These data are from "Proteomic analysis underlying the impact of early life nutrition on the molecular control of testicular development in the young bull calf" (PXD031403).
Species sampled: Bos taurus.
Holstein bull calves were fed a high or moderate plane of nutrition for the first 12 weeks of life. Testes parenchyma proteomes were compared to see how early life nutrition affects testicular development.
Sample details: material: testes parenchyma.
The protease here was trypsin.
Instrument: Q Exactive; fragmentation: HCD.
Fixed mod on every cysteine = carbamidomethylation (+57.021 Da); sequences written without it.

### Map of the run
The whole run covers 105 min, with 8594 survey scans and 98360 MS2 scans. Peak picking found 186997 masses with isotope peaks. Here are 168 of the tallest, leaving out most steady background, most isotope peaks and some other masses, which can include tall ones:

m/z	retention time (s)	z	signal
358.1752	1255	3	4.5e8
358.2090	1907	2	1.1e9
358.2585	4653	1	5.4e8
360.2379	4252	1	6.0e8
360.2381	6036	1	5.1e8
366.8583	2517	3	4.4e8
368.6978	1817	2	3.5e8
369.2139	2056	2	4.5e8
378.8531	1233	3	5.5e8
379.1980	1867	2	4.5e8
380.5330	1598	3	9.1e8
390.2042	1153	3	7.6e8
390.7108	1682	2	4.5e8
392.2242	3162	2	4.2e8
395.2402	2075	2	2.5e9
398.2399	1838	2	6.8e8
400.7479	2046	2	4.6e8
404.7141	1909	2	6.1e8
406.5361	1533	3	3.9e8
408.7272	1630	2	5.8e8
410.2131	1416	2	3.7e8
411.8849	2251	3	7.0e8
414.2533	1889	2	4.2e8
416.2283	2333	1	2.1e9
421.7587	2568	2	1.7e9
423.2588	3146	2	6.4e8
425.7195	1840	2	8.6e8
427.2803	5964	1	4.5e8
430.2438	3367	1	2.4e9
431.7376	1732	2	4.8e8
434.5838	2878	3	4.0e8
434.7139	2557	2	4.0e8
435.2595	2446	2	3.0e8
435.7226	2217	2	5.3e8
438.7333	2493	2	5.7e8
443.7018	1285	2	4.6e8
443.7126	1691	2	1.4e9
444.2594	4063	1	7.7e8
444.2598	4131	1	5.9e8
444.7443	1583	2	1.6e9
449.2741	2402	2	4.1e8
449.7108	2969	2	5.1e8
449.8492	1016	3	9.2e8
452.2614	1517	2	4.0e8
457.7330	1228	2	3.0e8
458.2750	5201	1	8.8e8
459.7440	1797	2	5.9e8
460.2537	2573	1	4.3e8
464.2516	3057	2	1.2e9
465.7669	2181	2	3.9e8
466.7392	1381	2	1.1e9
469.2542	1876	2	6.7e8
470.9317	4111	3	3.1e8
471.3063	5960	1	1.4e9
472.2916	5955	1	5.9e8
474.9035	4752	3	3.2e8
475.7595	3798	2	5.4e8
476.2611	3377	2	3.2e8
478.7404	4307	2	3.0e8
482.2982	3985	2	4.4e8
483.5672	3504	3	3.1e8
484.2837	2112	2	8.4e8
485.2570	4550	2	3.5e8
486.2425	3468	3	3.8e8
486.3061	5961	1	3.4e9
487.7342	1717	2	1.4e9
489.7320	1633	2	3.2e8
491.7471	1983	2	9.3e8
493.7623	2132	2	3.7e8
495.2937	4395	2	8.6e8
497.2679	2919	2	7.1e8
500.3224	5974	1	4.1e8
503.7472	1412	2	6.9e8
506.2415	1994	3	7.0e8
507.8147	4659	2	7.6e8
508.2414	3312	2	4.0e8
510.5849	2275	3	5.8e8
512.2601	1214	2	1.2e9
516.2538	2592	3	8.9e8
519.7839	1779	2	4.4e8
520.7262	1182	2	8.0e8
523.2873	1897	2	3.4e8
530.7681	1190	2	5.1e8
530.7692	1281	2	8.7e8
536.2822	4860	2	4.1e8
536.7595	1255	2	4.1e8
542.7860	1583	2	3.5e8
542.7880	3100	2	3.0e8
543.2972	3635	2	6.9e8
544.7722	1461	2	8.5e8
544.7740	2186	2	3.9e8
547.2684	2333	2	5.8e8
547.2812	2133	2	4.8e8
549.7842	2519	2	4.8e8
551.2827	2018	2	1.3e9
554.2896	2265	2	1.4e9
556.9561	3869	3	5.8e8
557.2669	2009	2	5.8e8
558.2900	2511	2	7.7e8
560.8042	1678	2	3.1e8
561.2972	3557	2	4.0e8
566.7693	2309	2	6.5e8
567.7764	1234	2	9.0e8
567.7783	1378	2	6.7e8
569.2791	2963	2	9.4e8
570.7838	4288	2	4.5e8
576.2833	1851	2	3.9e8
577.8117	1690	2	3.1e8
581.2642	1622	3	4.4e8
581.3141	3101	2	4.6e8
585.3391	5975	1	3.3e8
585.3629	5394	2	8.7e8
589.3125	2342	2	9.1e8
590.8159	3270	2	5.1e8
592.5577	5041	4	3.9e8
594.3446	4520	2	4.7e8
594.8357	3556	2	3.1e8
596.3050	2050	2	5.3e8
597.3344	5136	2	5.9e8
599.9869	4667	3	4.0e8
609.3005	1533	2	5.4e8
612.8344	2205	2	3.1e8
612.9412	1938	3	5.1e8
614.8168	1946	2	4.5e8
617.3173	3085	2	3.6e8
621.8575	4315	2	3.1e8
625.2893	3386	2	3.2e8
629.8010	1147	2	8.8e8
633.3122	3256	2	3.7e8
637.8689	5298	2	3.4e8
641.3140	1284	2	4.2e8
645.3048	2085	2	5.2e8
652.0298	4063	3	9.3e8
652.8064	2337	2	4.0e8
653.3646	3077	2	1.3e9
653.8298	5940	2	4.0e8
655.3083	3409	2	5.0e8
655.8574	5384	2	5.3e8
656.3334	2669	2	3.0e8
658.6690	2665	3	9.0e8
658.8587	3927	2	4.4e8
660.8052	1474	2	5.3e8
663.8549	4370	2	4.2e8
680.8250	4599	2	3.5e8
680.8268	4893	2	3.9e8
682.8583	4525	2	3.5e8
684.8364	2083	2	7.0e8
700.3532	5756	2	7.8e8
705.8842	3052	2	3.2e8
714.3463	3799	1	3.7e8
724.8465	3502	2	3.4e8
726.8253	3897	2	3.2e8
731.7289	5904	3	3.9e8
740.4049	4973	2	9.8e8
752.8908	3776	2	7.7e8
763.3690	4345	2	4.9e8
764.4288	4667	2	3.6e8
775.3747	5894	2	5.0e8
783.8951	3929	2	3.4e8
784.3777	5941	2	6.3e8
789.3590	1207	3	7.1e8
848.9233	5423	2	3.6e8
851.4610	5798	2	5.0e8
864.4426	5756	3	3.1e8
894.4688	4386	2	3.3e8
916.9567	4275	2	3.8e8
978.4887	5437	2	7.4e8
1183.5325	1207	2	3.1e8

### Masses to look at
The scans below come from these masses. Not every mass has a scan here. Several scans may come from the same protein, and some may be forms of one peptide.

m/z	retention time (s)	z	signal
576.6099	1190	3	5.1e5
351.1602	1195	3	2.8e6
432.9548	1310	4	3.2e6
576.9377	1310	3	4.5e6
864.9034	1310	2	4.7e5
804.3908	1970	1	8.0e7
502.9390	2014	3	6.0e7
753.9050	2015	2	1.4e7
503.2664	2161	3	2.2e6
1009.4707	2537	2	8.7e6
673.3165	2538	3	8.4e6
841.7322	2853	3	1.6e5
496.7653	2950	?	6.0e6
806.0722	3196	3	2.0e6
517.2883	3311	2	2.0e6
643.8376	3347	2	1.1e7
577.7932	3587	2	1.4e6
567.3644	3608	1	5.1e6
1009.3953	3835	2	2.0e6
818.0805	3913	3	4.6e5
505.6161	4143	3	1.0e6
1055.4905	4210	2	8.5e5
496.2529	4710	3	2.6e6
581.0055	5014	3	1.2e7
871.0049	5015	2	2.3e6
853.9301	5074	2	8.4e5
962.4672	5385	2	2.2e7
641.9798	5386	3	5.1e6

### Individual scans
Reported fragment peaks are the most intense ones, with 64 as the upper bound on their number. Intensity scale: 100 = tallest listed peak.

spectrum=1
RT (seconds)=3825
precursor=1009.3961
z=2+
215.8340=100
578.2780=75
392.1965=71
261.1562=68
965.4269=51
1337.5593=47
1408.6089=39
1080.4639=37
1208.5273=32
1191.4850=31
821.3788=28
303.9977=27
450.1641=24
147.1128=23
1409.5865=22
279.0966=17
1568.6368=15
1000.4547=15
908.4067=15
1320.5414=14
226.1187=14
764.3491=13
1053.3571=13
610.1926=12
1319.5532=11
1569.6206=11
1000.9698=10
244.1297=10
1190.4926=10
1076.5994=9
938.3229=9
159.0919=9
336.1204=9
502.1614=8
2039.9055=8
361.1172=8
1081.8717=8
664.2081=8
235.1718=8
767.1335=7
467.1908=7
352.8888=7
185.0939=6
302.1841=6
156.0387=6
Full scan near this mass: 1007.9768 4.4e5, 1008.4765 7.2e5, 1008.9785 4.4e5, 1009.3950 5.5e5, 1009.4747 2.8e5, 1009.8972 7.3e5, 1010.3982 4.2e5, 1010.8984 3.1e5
Likeliest peptide: YDGNCAEQDGSGWWMNK
Certainty: 99%
From: a variant or close relative of Fibrinogen gamma-B chain (FGG, P12799)
Ions assigned:
147.1128: y1
159.0919: Imm-W
244.1297: y2-NH3
261.1562: y2
279.0966: b2
336.1204: b3
361.1172: internal CAE
392.1965: y3
450.1641: b4
578.2780: y4
610.1926: b5
664.2081: b6-NH3
764.3491: y5
821.3788: y6
908.4067: y7
938.3229: b8
965.4269: y8
1053.3571: b9
1080.4639: y9
1190.4926: y10-H2O
1191.4850: y10-NH3
1208.5273: y10
1319.5532: y11-H2O
1320.5414: y11-NH3
1337.5593: y11
1408.6089: y12
1568.6368: y13

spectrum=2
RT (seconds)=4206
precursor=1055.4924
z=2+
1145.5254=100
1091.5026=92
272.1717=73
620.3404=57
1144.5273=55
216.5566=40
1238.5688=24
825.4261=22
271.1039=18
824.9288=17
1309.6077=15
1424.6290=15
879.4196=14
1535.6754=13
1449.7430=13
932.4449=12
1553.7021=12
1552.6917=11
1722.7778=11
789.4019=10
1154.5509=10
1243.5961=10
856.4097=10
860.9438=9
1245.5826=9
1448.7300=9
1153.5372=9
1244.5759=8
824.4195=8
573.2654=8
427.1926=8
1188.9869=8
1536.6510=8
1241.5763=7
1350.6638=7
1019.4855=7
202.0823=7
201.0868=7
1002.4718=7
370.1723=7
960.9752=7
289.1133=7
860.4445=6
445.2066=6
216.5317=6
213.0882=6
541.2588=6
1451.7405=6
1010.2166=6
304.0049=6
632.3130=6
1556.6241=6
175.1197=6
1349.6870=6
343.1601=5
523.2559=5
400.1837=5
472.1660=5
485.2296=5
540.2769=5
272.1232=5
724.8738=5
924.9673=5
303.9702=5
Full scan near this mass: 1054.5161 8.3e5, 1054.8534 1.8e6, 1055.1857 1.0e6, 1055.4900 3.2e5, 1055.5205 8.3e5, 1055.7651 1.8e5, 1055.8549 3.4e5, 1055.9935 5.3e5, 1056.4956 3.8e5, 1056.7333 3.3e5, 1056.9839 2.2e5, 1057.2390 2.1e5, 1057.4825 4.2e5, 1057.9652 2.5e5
Likeliest peptide: SNSVGIQDAFPDGSDPTFQK
Certainty: 99%
From: AT-rich interaction domain 1A (ARID1A, A0A3Q1M2B9)
Ions assigned:
202.0823: b2
271.1039: b3-H2O
289.1133: b3
370.1723: b4-H2O
427.1926: b5-H2O
445.2066: b5
472.1660: internal PDGSD
540.2769: b6-H2O
541.2588: b6-NH3
620.3404: y5
879.4196: y8
1019.4855: b10
1091.5026: y10
1238.5688: y11
1309.6077: y12
1424.6290: y13
1535.6754: y14-NH3
1552.6917: y14
1553.7021: y14 13C
Likely interfering peptide: AEAAEDLRPEAPVVQAAEAVPDGEEAGSVQR, 3+, precursor 1054.52. Ions: y1 175.1197, b2 201.0868, b3 272.1232, b4 343.1601, y9 932.4449, y11 1144.5273, y12 1243.5961, b14 1448.7300

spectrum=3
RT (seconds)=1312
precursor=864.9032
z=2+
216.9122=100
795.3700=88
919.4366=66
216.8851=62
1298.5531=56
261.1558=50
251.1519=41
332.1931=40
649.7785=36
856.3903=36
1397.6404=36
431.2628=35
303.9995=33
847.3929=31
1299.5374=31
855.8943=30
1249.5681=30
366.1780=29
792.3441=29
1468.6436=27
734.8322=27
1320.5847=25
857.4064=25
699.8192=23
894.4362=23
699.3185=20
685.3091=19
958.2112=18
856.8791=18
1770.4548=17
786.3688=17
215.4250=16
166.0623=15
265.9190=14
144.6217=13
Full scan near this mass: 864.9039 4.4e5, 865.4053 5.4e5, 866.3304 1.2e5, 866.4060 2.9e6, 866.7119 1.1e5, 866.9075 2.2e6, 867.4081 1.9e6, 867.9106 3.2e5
Likeliest peptide: IHDVTGRDCQ(+0.98)DVANK
Certainty: 80%
Alternatives: anything else - 20%
From: Fibrinogen gamma-B chain (FGG, P12799), if the peptide is right
Ions assigned:
251.1519: b2
261.1558: y2
332.1931: y3
366.1780: b3
431.2628: y4
649.7785: b11++
699.3185: b12++
699.8192: b12++ 13C
734.8322: b13++
855.8943: precursor-H2O++
856.3903: precursor-NH3++
894.4362: b8
1298.5531: b11
1468.6436: b13

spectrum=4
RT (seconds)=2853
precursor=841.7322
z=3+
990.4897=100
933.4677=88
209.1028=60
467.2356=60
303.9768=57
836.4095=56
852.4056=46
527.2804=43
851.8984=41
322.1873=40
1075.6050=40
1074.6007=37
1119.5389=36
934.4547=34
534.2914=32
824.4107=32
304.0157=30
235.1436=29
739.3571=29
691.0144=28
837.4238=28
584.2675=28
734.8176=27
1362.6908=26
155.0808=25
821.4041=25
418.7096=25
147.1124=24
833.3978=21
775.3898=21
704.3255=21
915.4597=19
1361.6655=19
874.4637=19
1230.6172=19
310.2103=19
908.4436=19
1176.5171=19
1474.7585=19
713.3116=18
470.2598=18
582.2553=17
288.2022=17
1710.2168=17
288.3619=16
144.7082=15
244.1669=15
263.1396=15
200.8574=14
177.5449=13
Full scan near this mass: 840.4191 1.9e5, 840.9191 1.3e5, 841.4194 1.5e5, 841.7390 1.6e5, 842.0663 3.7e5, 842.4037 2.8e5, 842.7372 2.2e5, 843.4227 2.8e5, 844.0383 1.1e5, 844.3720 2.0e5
Likeliest peptide: YVTAVEGTPGTAEQEGPPPDGPPEK
Certainty: 90%
From: AT-rich interaction domain 1A (ARID1A, A0A3Q1M2B9)
Ions assigned:
147.1124: y1
155.0808: internal PG
235.1436: a2
263.1396: b2
418.7096: y8++
467.2356: y9++
470.2598: y4
527.2804: y5
534.2914: b5
584.2675: internal PGTAEQ
739.3571: y7
821.4041: b8
836.4095: y8
851.8984: y17++
852.4056: y17++ 13C
915.4597: y9-H2O
933.4677: y9
990.4897: y10
1119.5389: y11

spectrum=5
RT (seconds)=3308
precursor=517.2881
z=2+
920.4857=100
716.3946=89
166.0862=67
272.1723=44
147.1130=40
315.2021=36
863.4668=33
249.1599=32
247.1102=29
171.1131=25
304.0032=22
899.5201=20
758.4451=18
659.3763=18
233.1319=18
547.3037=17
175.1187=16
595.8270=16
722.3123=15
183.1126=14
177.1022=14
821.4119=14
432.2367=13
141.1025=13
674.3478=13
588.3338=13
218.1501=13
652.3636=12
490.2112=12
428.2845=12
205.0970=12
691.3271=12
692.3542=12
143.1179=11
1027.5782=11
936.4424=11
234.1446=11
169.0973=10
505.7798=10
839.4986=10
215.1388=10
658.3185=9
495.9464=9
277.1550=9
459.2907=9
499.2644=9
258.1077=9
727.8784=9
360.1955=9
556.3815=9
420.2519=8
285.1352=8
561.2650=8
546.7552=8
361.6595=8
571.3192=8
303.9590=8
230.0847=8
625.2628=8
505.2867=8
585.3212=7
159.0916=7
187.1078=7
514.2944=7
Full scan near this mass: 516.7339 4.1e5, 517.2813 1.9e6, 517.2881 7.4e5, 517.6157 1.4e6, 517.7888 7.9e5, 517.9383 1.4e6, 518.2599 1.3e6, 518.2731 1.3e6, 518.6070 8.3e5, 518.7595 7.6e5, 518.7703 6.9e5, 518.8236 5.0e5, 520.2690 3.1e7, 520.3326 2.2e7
Likeliest peptide: IGFGAEQLAK
Certainty: 99%
From: Dolichyl-diphosphooligosaccharide--protein glycosyltransferase subunit TUSC3 (TUSC3, Q32L57)
Ions assigned:
143.1179: a2
147.1130: y1
171.1131: b2
218.1501: y2
258.1077: internal GAE
432.2367: y8++
459.2907: y4
588.3338: y5
659.3763: y6
716.3946: y7
863.4668: y8
920.4857: y9

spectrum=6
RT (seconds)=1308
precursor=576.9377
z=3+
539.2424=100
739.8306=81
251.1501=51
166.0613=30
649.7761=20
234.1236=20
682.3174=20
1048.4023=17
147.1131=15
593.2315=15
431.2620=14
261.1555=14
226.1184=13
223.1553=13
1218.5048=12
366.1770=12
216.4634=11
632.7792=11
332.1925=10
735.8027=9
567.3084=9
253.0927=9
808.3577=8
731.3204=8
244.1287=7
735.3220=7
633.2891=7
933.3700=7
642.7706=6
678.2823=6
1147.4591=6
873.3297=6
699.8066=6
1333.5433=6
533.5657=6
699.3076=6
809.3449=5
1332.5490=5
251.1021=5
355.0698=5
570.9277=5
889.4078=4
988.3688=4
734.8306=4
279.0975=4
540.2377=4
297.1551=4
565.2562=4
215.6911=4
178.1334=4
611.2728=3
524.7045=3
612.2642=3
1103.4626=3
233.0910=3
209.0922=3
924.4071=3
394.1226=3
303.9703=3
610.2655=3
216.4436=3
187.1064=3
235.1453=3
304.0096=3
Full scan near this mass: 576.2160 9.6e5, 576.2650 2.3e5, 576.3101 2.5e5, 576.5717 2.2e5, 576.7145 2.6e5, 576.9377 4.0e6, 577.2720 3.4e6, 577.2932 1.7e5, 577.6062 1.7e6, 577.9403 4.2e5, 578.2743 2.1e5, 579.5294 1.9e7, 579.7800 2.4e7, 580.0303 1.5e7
Likeliest peptide: IHDVTGRDCQ(+0.98)DVANK
Certainty: 90%
From: Fibrinogen gamma-B chain (FGG, P12799)
Ions assigned:
147.1131: y1
223.1553: a2
244.1287: y2-NH3
251.1501: b2
253.0927: internal HD
261.1555: y2
332.1925: y3
366.1770: b3
431.2620: y4
539.2424: y14+++
570.9277: precursor-H2O+++
632.7792: y11++
649.7761: b11++
682.3174: y12++
699.3076: b12++
699.8066: b12++ 13C
731.3204: y13-NH3++
734.8306: b13++
739.8306: y13++
808.3577: y14++
933.3700: y8-NH3

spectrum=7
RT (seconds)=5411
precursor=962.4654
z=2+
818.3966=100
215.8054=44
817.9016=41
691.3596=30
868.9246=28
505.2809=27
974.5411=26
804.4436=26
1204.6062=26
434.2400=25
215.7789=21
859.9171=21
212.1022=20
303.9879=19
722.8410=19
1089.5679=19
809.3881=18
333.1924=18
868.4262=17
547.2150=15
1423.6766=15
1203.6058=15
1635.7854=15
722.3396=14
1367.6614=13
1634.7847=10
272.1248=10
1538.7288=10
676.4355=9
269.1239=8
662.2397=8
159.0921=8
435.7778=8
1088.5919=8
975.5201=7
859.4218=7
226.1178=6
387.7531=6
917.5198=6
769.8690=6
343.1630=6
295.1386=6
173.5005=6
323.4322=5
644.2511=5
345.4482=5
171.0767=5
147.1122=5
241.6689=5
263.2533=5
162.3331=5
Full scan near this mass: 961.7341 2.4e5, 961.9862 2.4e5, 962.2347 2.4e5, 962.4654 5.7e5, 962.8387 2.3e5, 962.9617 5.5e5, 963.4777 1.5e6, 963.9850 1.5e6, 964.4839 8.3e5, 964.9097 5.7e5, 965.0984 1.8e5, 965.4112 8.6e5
Likeliest peptide: TSTPNGYDNGIIWATWK
Certainty: 99%
From: Fibrinogen gamma-B chain (FGG, P12799)
Ions assigned:
147.1122: y1
159.0921: Imm-W
171.0767: b2-H2O
212.1022: internal PN
269.1239: internal PNG
272.1248: b3-H2O
333.1924: y2
434.2400: y3
505.2809: y4
547.2150: internal PNGYD
691.3596: y5
804.4436: y6
809.3881: y14-NH3++
817.9016: y14++
859.4218: y15-H2O++
859.9171: y15-NH3++
868.4262: y15++
868.9246: y15++ 13C
917.5198: y7
974.5411: y8
1088.5919: y9
1203.6058: y10
1423.6766: y12
1634.7847: y14
1635.7854: y14 13C

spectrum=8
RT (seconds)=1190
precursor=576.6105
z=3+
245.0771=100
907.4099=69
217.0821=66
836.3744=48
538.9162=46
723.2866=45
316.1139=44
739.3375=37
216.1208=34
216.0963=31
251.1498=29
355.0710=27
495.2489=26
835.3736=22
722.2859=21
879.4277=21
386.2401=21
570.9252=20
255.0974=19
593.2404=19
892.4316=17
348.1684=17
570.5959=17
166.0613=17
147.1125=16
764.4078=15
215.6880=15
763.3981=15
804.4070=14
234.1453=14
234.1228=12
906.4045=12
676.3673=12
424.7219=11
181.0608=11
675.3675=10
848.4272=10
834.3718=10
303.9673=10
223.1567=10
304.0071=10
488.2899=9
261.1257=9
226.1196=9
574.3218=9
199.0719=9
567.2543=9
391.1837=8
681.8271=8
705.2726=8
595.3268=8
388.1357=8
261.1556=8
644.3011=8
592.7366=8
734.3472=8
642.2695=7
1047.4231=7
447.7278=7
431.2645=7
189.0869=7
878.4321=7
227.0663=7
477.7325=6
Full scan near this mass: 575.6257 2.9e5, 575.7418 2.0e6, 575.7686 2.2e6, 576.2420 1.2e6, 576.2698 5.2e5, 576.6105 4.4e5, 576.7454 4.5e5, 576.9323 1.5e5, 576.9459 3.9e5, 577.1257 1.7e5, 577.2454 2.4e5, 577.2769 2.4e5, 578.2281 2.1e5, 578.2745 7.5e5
Against scan 6, the neutral mass is about 0.98 Da lighter. Shared peaks include scan 6's b2, y1, y2 and y4. Shifted by that mass, divided by the ion's charge: scan 6's b13++ to 734.3472, y12++ to 681.8271, y13++ to 739.3375, y14+++ to 538.9162.
Likeliest peptide: IHDVTGRDCQDVANK
Certainty: 90%
From: Fibrinogen gamma-B chain (FGG, P12799)
Ions assigned:
147.1125: y1
223.1567: a2
251.1498: b2
261.1556: y2
348.1684: b3-H2O
431.2645: y4
447.7278: b8++
538.9162: y14+++
570.5959: precursor-H2O+++
570.9252: precursor-NH3+++
681.8271: y12++
734.3472: b13++
739.3375: y13++
834.3718: y7
Likely interfering peptide: DEALEDEDSK, 2+, precursor 575.74. Ions: y2 234.1453, b2 245.0771, b3 316.1139, y5 593.2404, y6 722.2859, y8 906.4045

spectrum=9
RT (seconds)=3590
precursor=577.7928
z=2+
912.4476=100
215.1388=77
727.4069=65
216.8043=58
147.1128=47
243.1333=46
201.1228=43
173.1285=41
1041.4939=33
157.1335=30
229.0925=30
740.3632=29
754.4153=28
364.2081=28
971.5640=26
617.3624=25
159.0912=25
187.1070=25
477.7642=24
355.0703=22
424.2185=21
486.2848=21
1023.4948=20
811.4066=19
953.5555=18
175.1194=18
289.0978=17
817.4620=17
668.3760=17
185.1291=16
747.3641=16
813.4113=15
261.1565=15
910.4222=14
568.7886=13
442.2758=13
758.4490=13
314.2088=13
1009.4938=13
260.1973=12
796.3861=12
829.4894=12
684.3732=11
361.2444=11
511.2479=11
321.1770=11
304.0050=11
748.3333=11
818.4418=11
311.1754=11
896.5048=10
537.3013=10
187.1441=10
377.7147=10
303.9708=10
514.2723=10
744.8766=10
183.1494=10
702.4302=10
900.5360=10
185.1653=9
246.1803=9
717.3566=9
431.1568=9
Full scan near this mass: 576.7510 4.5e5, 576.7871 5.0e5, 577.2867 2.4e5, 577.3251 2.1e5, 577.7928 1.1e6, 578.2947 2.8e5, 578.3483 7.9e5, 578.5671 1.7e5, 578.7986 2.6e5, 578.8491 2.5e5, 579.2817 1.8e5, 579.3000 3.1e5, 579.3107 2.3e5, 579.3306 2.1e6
Likeliest peptide: NNLEFIYNK
Certainty: 90%
From: Dolichyl-diphosphooligosaccharide--protein glycosyltransferase subunit TUSC3 (TUSC3, Q32L57)
Ions assigned:
147.1128: y1
229.0925: b2
261.1565: y2
424.2185: y3
537.3013: y4
568.7886: precursor-H2O++
684.3732: y5
796.3861: y6-NH3
813.4113: y6

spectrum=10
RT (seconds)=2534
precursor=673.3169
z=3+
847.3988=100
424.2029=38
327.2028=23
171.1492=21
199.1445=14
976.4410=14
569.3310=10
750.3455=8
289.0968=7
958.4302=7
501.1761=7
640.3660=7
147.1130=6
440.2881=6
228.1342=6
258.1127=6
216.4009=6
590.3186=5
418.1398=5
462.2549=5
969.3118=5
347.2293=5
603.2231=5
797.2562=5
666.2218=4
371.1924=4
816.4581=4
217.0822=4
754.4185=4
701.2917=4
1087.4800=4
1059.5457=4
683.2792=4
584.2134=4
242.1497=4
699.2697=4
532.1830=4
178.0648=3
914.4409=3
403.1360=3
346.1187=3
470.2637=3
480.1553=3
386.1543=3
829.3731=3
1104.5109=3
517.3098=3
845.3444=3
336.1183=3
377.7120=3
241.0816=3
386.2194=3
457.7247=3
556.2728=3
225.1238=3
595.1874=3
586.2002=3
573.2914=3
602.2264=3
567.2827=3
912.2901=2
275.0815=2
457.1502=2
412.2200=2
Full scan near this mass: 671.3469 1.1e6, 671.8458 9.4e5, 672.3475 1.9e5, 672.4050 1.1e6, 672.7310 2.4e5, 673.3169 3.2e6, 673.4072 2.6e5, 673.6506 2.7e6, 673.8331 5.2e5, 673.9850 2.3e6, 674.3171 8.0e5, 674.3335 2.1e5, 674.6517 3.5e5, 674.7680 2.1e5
Likeliest peptide: VVQLEANCQEPCQDTVK
Certainty: 99%
From: Fibrinogen gamma-B chain (FGG, P12799)
Ions assigned:
147.1130: y1
171.1492: a2
199.1445: b2
217.0822: internal DT
228.1342: internal VQ
242.1497: internal QL
275.0815: internal NC
289.0968: internal CQ
327.2028: b3
346.1187: internal ANC
347.2293: y3
371.1924: internal QLE
418.1398: internal CQE
424.2029: y7++
440.2881: b4
462.2549: y4
470.2637: internal VQLE
501.1761: internal PCQD
532.1830: internal NCQE
569.3310: b5
573.2914: y5-NH3
590.3186: y5
602.2264: internal PCQDT
640.3660: b6
701.2917: internal PCQDTV
750.3455: y6
847.3988: y7
914.4409: b8
958.4302: y8-H2O
976.4410: y8
1087.4800: y9-NH3

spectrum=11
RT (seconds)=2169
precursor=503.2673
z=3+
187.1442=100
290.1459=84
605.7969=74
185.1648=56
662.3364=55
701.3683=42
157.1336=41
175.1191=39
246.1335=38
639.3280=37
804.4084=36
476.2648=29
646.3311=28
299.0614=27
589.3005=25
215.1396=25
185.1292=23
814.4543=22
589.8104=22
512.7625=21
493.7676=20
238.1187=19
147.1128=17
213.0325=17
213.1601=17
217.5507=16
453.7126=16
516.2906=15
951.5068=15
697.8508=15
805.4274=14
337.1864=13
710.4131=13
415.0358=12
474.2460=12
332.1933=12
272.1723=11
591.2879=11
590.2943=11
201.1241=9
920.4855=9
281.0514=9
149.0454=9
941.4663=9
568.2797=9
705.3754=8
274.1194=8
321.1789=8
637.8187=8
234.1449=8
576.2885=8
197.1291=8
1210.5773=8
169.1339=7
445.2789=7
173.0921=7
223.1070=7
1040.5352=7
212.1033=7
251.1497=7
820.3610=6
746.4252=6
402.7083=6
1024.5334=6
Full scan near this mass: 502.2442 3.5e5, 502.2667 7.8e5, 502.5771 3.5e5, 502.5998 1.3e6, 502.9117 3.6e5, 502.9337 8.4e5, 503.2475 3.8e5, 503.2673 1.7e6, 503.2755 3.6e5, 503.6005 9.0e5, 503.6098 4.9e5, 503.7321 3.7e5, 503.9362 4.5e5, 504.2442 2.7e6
Likeliest peptide: LAIGEGQ(+0.98)QHQLGGAK
Certainty: 35%
Alternatives: LAIGEGQQHQ(+0.98)LGGAK - 35%; LAIGEGQQ(+0.98)HQLGGAK - 25%
From: Fibrinogen gamma-B chain (FGG, P12799)
Ions assigned (first sequence):
147.1128: y1
157.1336: a2
185.1292: b2
201.1241: y2-NH3
332.1933: y4
445.2789: y5
512.7625: y10++
568.2797: y11-H2O++
605.7969: y12++
662.3364: y13++
697.8508: y14++
1024.5334: y10
1210.5773: y12

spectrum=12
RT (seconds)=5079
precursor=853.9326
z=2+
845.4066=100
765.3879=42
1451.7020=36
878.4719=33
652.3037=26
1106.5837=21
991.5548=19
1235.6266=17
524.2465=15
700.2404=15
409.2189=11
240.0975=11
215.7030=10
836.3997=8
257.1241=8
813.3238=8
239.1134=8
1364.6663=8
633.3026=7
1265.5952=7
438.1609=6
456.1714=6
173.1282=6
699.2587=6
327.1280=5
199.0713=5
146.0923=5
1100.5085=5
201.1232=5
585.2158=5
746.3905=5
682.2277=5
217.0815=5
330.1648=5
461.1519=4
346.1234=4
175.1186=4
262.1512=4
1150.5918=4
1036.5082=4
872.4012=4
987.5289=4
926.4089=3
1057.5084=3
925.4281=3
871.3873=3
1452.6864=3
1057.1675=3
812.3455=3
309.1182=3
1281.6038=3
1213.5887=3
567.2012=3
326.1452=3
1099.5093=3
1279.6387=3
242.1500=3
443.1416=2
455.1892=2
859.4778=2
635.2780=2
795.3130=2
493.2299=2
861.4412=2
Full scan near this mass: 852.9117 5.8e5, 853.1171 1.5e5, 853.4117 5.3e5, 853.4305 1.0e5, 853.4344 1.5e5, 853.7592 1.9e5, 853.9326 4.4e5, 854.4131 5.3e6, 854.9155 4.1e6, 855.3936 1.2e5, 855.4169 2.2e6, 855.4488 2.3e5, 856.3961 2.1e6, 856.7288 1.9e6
Likeliest peptide: LANEEYQILANSWR
Certainty: 99%
From: Dolichyl-diphosphooligosaccharide--protein glycosyltransferase subunit TUSC3 (TUSC3, Q32L57)
Ions assigned:
175.1186: y1
633.3026: y5
746.3905: y6
845.4066: precursor-NH3++
859.4778: y7
987.5289: y8
1057.5084: b9-NH3
1150.5918: y9
1279.6387: y10
Likely interfering peptide: QQSEEDLLLQDFSR, 2+, precursor 854.42. Ions: b2 257.1241, y2 262.1512, y3 409.2189, y4 524.2465, y5 652.3037, y6 765.3879, y7 878.4719, y8 991.5548, y9 1106.5837, y10 1235.6266, y11 1364.6663, y12 1451.7020

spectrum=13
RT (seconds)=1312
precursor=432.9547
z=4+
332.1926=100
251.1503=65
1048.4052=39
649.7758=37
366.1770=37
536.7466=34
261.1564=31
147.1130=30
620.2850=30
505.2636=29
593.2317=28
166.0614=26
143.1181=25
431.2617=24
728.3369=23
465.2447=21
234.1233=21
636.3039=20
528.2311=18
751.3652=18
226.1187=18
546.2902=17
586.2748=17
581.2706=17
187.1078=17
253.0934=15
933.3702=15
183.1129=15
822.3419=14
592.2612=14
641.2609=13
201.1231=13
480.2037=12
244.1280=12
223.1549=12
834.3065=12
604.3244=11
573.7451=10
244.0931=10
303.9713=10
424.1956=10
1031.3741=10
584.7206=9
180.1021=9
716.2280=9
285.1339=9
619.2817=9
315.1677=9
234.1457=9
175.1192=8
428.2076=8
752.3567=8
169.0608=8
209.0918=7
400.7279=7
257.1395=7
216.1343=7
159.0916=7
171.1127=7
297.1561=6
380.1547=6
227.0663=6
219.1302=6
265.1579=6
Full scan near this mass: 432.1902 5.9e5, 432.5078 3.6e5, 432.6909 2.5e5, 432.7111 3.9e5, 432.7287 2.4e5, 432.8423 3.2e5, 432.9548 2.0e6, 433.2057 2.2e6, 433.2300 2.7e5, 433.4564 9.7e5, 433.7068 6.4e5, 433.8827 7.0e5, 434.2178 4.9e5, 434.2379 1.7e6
Same neutral mass as scan 6, in a different charge state and at about the same time. Shared peaks include scan 6's b2, b3, b11++, y1, y2, y3 and y4.
Likeliest peptide: IHDVTGRDCQ(+0.98)DVANK
Certainty: 70%
Alternatives: IHDVTGR(+0.98)DCQDVANK - 5%; anything else - 25%
From: Fibrinogen gamma-B chain (FGG, P12799), if the peptide is right
Ions assigned (first sequence):
143.1181: internal VA-CO
147.1130: y1
171.1127: internal VA
183.1129: internal VT-H2O
201.1231: internal VT
216.1343: y4++
223.1549: a2
244.1280: y2-NH3
251.1503: b2
253.0934: internal HD
261.1564: y2
315.1677: y3-NH3
332.1926: y3
366.1770: b3
431.2617: y4
465.2447: b4
528.2311: b14+++
546.2902: y5
573.7451: y10-NH3++
592.2612: b10++
641.2609: b11-NH3++
649.7758: b11++
933.3702: y8-NH3

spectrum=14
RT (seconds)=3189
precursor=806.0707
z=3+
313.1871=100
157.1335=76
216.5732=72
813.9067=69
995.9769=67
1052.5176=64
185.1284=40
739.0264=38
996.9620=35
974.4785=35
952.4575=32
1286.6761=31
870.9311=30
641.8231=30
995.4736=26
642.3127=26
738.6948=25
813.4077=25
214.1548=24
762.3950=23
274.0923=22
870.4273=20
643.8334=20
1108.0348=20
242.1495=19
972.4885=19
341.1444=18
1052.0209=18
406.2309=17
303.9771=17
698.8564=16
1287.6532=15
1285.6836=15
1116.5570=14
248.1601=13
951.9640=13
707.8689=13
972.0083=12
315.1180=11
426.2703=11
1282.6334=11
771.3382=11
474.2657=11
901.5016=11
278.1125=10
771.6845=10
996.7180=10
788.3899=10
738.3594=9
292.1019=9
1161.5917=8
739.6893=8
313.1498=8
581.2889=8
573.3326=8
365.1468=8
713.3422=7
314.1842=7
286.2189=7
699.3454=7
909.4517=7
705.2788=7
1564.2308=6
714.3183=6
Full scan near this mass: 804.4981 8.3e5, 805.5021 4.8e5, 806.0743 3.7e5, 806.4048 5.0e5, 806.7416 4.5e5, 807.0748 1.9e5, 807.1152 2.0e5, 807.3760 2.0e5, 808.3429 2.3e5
Likeliest peptide: AIQISYNPDQPSKPN(+0.98)NIESATK
Certainty: 90%
Alternatives: AIQISYNPDQPSKPNN(+0.98)IESATK - 5%
From: Fibrinogen gamma-B chain (FGG, P12799)
Ions assigned (first sequence):
157.1335: a2
185.1284: b2
214.1548: internal IQ-CO
242.1495: internal IQ
248.1601: y2
278.1125: internal YN
313.1498: internal QPS
313.1871: b3
341.1444: internal PDQ
365.1468: internal SYN
406.2309: y4
426.2703: b4
643.8334: y12++
698.8564: y13-H2O++
699.3454: y13-NH3++
707.8689: y13++
713.3422: b13-NH3++
762.3950: y7
813.9067: y15++
870.4273: b8-NH3
870.9311: y16++
952.4575: y17++
974.4785: y9
995.9769: y18++
1052.5176: y19++
1108.0348: y20-NH3++
1116.5570: y20++
1286.6761: y12

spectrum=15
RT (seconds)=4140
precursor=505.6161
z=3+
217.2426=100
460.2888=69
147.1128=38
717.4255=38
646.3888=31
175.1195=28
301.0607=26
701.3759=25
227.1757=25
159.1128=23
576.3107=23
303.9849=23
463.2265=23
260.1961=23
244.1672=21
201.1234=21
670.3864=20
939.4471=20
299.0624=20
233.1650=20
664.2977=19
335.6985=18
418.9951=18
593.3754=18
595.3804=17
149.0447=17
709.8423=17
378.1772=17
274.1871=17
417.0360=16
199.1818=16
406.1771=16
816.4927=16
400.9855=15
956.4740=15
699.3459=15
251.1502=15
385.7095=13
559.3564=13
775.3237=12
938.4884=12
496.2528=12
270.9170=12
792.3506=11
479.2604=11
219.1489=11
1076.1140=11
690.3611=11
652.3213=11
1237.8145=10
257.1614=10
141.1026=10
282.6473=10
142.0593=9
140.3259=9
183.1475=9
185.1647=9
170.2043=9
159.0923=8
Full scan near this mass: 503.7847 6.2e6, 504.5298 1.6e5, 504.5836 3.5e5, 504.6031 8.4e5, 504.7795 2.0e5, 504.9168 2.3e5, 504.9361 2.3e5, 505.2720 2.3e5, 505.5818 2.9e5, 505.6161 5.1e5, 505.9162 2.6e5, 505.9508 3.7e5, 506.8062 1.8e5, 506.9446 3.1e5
Likeliest peptide: LGIDHYVASVSVVR
Certainty: 99%
From: Rho GTPase-activating protein 36 (ARHGAP36, A7MB27)
Ions assigned:
175.1195: y1
257.1614: y2-NH3
274.1871: y2
460.2888: y4
559.3564: y5
646.3888: y6
699.3459: b6
701.3759: y13++
717.4255: y7
816.4927: y8

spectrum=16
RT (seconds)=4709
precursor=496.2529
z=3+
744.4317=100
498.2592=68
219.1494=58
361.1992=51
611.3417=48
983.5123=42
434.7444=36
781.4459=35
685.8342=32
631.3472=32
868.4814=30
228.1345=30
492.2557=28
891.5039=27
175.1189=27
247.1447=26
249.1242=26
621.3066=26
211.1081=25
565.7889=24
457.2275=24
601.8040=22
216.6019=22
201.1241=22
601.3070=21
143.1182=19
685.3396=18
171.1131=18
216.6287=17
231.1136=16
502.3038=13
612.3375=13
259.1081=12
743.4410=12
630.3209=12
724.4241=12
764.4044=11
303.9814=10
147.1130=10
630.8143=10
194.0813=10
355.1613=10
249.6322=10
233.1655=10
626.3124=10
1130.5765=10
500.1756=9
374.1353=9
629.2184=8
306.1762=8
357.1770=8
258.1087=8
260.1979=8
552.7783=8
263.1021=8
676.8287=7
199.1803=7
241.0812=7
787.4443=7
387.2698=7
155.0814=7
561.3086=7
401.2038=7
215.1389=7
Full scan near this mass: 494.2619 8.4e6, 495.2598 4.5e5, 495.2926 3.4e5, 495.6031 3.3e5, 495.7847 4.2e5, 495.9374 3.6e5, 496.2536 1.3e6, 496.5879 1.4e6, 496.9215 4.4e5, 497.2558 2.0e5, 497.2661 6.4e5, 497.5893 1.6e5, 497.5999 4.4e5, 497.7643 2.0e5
Likeliest peptide: VQEFDSGLLHWR
Certainty: 99%
From: AT-rich interaction domain 1A (ARID1A, A0A3Q1M2B9)
Ions assigned:
143.1182: internal GL-CO
171.1131: internal GL
175.1189: y1
211.1081: b2-NH3
228.1345: b2
249.6322: y3++
258.1087: internal QE
263.1021: internal FD
306.1762: y4++
357.1770: b3
361.1992: y2
434.7444: y7++
492.2557: y8++
498.2592: y3
565.7889: y9++
611.3417: y4
621.3066: y10-H2O++
630.3209: y10++
685.3396: y11-H2O++
685.8342: y11-NH3++
724.4241: y5
781.4459: y6
868.4814: y7
983.5123: y8
1130.5765: y9

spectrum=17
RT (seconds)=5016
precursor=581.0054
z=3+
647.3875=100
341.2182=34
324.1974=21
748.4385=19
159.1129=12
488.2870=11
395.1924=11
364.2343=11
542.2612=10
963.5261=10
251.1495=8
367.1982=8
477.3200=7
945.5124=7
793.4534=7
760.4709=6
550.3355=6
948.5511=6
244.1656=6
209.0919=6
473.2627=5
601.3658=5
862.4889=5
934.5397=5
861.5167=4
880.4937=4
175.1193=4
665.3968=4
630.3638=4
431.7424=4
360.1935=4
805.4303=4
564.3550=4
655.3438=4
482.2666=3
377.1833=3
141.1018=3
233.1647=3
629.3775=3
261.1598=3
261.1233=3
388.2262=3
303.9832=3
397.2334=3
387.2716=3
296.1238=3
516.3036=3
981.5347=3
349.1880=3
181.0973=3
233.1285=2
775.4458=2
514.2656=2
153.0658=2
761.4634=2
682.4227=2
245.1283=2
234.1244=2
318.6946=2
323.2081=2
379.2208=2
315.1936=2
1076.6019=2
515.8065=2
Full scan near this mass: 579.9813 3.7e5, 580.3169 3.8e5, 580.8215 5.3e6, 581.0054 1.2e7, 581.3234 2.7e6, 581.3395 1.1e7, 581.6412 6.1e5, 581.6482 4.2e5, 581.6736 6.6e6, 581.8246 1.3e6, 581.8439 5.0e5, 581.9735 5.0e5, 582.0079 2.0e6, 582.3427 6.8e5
Likeliest peptide: IHLISTQSTIPYVLR
Certainty: 99%
From: a variant or close relative of Fibrinogen gamma-B chain (FGG, P12799)
Ions assigned:
175.1193: y1
233.1285: internal PY-CO
251.1495: b2
261.1233: internal PY
324.1974: y5++
360.1935: internal PYV
364.2343: b3
387.2716: y3
388.2262: b7-H2O++
397.2334: b7++
431.7424: b8-H2O++
477.3200: b4
482.2666: b9-H2O++
550.3355: y4
564.3550: b5
630.3638: y5-NH3
647.3875: y5
665.3968: b6
760.4709: y6
775.4458: b7-H2O
793.4534: b7
861.5167: y7
862.4889: b8-H2O
880.4937: b8
948.5511: y8
963.5261: b9-H2O
981.5347: b9
1076.6019: y9

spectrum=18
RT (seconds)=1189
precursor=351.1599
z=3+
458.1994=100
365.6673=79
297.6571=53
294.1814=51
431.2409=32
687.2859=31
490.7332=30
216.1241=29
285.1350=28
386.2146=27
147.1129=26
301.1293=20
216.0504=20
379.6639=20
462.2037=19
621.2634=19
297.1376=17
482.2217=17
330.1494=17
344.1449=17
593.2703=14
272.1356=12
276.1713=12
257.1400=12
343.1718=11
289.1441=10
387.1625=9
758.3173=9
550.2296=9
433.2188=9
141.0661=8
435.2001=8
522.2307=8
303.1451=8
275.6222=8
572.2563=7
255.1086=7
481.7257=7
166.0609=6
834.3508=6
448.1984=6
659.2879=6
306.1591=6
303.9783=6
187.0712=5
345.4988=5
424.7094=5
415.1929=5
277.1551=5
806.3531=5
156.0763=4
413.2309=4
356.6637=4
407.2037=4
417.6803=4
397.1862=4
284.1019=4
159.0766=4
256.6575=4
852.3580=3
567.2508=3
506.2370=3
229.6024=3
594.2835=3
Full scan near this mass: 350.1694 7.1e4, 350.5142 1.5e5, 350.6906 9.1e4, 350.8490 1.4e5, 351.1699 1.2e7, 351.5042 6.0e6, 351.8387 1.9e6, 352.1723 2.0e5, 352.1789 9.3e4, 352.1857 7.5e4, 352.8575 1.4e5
Likeliest peptide: N(+0.98)YRHDAM(+15.99)K
Certainty: 90%
From: Probable helicase senataxin (SETX, E1BAS6)
Ions assigned:
147.1129: y1
344.1449: b5++
379.6639: b6++
407.2037: a3
435.2001: b3
462.2037: y4-H2O
572.2563: b4
659.2879: a5
687.2859: b5
758.3173: b6

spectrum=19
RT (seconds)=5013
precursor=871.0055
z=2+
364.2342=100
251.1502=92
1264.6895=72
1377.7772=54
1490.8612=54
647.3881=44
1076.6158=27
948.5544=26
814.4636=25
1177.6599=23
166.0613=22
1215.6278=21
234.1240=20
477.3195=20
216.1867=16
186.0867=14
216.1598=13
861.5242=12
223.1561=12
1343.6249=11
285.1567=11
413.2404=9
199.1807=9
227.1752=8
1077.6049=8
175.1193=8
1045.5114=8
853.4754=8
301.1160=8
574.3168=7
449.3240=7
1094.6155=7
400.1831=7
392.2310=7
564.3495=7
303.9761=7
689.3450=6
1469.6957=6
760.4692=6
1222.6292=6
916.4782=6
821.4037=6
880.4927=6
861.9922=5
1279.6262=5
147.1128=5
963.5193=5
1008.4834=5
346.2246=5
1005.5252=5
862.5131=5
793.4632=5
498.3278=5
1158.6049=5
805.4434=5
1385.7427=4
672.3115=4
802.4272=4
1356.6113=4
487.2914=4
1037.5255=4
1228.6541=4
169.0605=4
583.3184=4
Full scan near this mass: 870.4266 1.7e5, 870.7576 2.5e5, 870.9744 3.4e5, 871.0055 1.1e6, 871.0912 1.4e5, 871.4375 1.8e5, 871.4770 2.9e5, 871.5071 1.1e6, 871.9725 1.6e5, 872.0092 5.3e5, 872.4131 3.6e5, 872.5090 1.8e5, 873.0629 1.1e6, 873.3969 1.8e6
The same neutral mass as scan 17, in a different charge state and at about the same time. Shared peaks include scan 17's b7, b8, y1, y5, y6, y7, y8 and y9.
Likeliest peptide: IHLISTQSTIPYVLR
Certainty: 99%
From: a variant or close relative of Fibrinogen gamma-B chain (FGG, P12799)
Ions assigned:
175.1193: y1
199.1807: internal LI-CO
223.1561: a2
227.1752: internal LI
251.1502: b2
346.2246: b3-H2O
364.2342: b3
449.3240: a4
477.3195: b4
564.3495: b5
647.3881: y5
760.4692: y6
793.4632: b7
814.4636: y14++
861.5242: y7
861.9922: precursor-H2O++
880.4927: b8
948.5544: y8
963.5193: b9-H2O
1076.6158: y9
1077.6049: b10-NH3
1094.6155: b10
1177.6599: y10
1264.6895: y11
1377.7772: y12
1490.8612: y13

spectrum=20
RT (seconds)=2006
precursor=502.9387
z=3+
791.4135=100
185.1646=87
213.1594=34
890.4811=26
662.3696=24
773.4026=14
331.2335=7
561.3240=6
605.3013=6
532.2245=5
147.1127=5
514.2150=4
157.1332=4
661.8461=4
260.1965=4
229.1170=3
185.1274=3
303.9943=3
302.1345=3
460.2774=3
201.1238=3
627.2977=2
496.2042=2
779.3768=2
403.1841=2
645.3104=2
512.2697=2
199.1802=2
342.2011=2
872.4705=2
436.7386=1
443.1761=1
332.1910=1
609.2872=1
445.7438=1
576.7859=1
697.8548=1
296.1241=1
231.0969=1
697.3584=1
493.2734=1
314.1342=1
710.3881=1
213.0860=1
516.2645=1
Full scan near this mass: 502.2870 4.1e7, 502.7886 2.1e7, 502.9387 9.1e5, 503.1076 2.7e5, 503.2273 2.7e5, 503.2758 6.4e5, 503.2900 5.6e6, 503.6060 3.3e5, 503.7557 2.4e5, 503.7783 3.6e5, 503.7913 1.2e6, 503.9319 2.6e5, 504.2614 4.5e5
Likeliest peptide: LAIGEGQQHQLGGAK
Certainty: 90%
From: Fibrinogen gamma-B chain (FGG, P12799)
Ions assigned:
147.1127: y1
157.1332: a2
185.1274: b2
201.1238: y2-NH3
332.1910: y4
512.2697: y10++
576.7859: y11++
605.3013: y12++
661.8461: y13++
697.3584: y14++
697.8548: y14++ 13C
710.3881: y7
Likely interfering peptide: IVETTEALK, 2+, precursor 502.29. Ions: b2 213.1594, y2 260.1965, y3 331.2335, b3 342.2011, y4 460.2774, y5 561.3240, y6 662.3696, y7 791.4135, y8 890.4811

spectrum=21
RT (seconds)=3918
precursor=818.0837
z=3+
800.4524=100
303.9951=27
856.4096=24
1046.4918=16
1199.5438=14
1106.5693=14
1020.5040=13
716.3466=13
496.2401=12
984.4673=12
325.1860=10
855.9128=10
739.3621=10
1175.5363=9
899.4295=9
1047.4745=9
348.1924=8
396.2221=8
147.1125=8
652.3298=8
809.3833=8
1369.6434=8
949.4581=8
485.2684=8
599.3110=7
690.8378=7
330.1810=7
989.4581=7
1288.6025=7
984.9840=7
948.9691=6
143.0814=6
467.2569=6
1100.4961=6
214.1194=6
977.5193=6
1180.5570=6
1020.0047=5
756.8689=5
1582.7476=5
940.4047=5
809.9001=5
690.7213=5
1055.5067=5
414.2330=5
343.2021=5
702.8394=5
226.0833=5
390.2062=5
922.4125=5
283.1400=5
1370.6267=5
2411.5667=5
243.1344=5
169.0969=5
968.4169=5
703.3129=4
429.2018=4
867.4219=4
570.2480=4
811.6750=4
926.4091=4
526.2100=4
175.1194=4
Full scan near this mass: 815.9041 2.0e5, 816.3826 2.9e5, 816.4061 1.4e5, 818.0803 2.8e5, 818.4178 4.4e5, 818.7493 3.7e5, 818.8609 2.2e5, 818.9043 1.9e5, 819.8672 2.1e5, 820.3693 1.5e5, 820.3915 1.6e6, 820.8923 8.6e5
Likeliest peptide: AAASLAAVSGAAAAGLGSAQPAEM(+15.99)GAHK
Certainty: 99%
From: Interferon regulatory factor 2 binding protein 2 (IRF2BP2, G3MXD0)
Ions assigned:
143.0814: b2
147.1125: y1
214.1194: b3
283.1400: b4-H2O
396.2221: b5-H2O
414.2330: b5
467.2569: b6-H2O
485.2684: b6
855.9128: y19++
856.4096: y8
899.4295: y20++
948.9691: y21++
984.4673: y9
1020.0047: y23++
1055.5067: y10
1199.5438: y12
1369.6434: y14
1582.7476: y17

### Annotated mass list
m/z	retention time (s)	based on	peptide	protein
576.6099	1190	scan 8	IHDVTGRDCQDVANK	FGG
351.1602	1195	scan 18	N(+0.98)YRHDAM(+15.99)K	SETX
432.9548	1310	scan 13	IHDVTGRDCQ(+0.98)DVANK (uncertain)	FGG, if the peptide is right
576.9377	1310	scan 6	IHDVTGRDCQ(+0.98)DVANK	FGG
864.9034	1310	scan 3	IHDVTGRDCQ(+0.98)DVANK (uncertain)	FGG, if the peptide is right
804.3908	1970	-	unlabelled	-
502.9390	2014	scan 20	LAIGEGQQHQLGGAK	FGG
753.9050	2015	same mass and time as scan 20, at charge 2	LAIGEGQQHQLGGAK	FGG
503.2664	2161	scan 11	LAIGEGQ(+0.98)QHQLGGAK (site uncertain)	FGG
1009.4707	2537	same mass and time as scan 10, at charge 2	VVQLEANCQEPCQDTVK	FGG
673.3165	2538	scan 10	VVQLEANCQEPCQDTVK	FGG
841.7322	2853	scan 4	YVTAVEGTPGTAEQEGPPPDGPPEK	ARID1A
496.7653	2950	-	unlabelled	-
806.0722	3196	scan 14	AIQISYNPDQPSKPN(+0.98)NIESATK (site uncertain)	FGG
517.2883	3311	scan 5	IGFGAEQLAK	TUSC3
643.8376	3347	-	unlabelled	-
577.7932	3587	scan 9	NNLEFIYNK	TUSC3
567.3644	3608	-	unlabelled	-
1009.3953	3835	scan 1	YDGNCAEQDGSGWWMNK	a variant or close relative of FGG
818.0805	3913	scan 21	AAASLAAVSGAAAAGLGSAQPAEM(+15.99)GAHK	IRF2BP2
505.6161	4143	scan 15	LGIDHYVASVSVVR	ARHGAP36
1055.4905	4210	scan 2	SNSVGIQDAFPDGSDPTFQK	ARID1A
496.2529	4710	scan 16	VQEFDSGLLHWR	ARID1A
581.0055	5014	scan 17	IHLISTQSTIPYVLR	a variant or close relative of FGG
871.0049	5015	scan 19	IHLISTQSTIPYVLR	a variant or close relative of FGG
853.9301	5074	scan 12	LANEEYQILANSWR	TUSC3
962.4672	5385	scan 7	TSTPNGYDNGIIWATWK	FGG
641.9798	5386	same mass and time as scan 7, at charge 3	TSTPNGYDNGIIWATWK	FGG

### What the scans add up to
- Scans 1, 6, 7, 8, 10, 11, 14, 17, 19 and 20: 7 peptides of Fibrinogen gamma-B chain (FGG, P12799) or of its close relatives. Scans 3 and 13 may belong here too.
- Scans 2, 4 and 16: 3 peptides of AT-rich interaction domain 1A (ARID1A, A0A3Q1M2B9). These scans cover residues 1185-1204, 1835-1846 and 1882-1906 of its 2286 residues.
- Scans 5, 9 and 12: 3 peptides of Dolichyl-diphosphooligosaccharide--protein glycosyltransferase subunit TUSC3 (TUSC3, Q32L57). These scans cover residues 104-117, 171-180 and 220-228 of its 347 residues.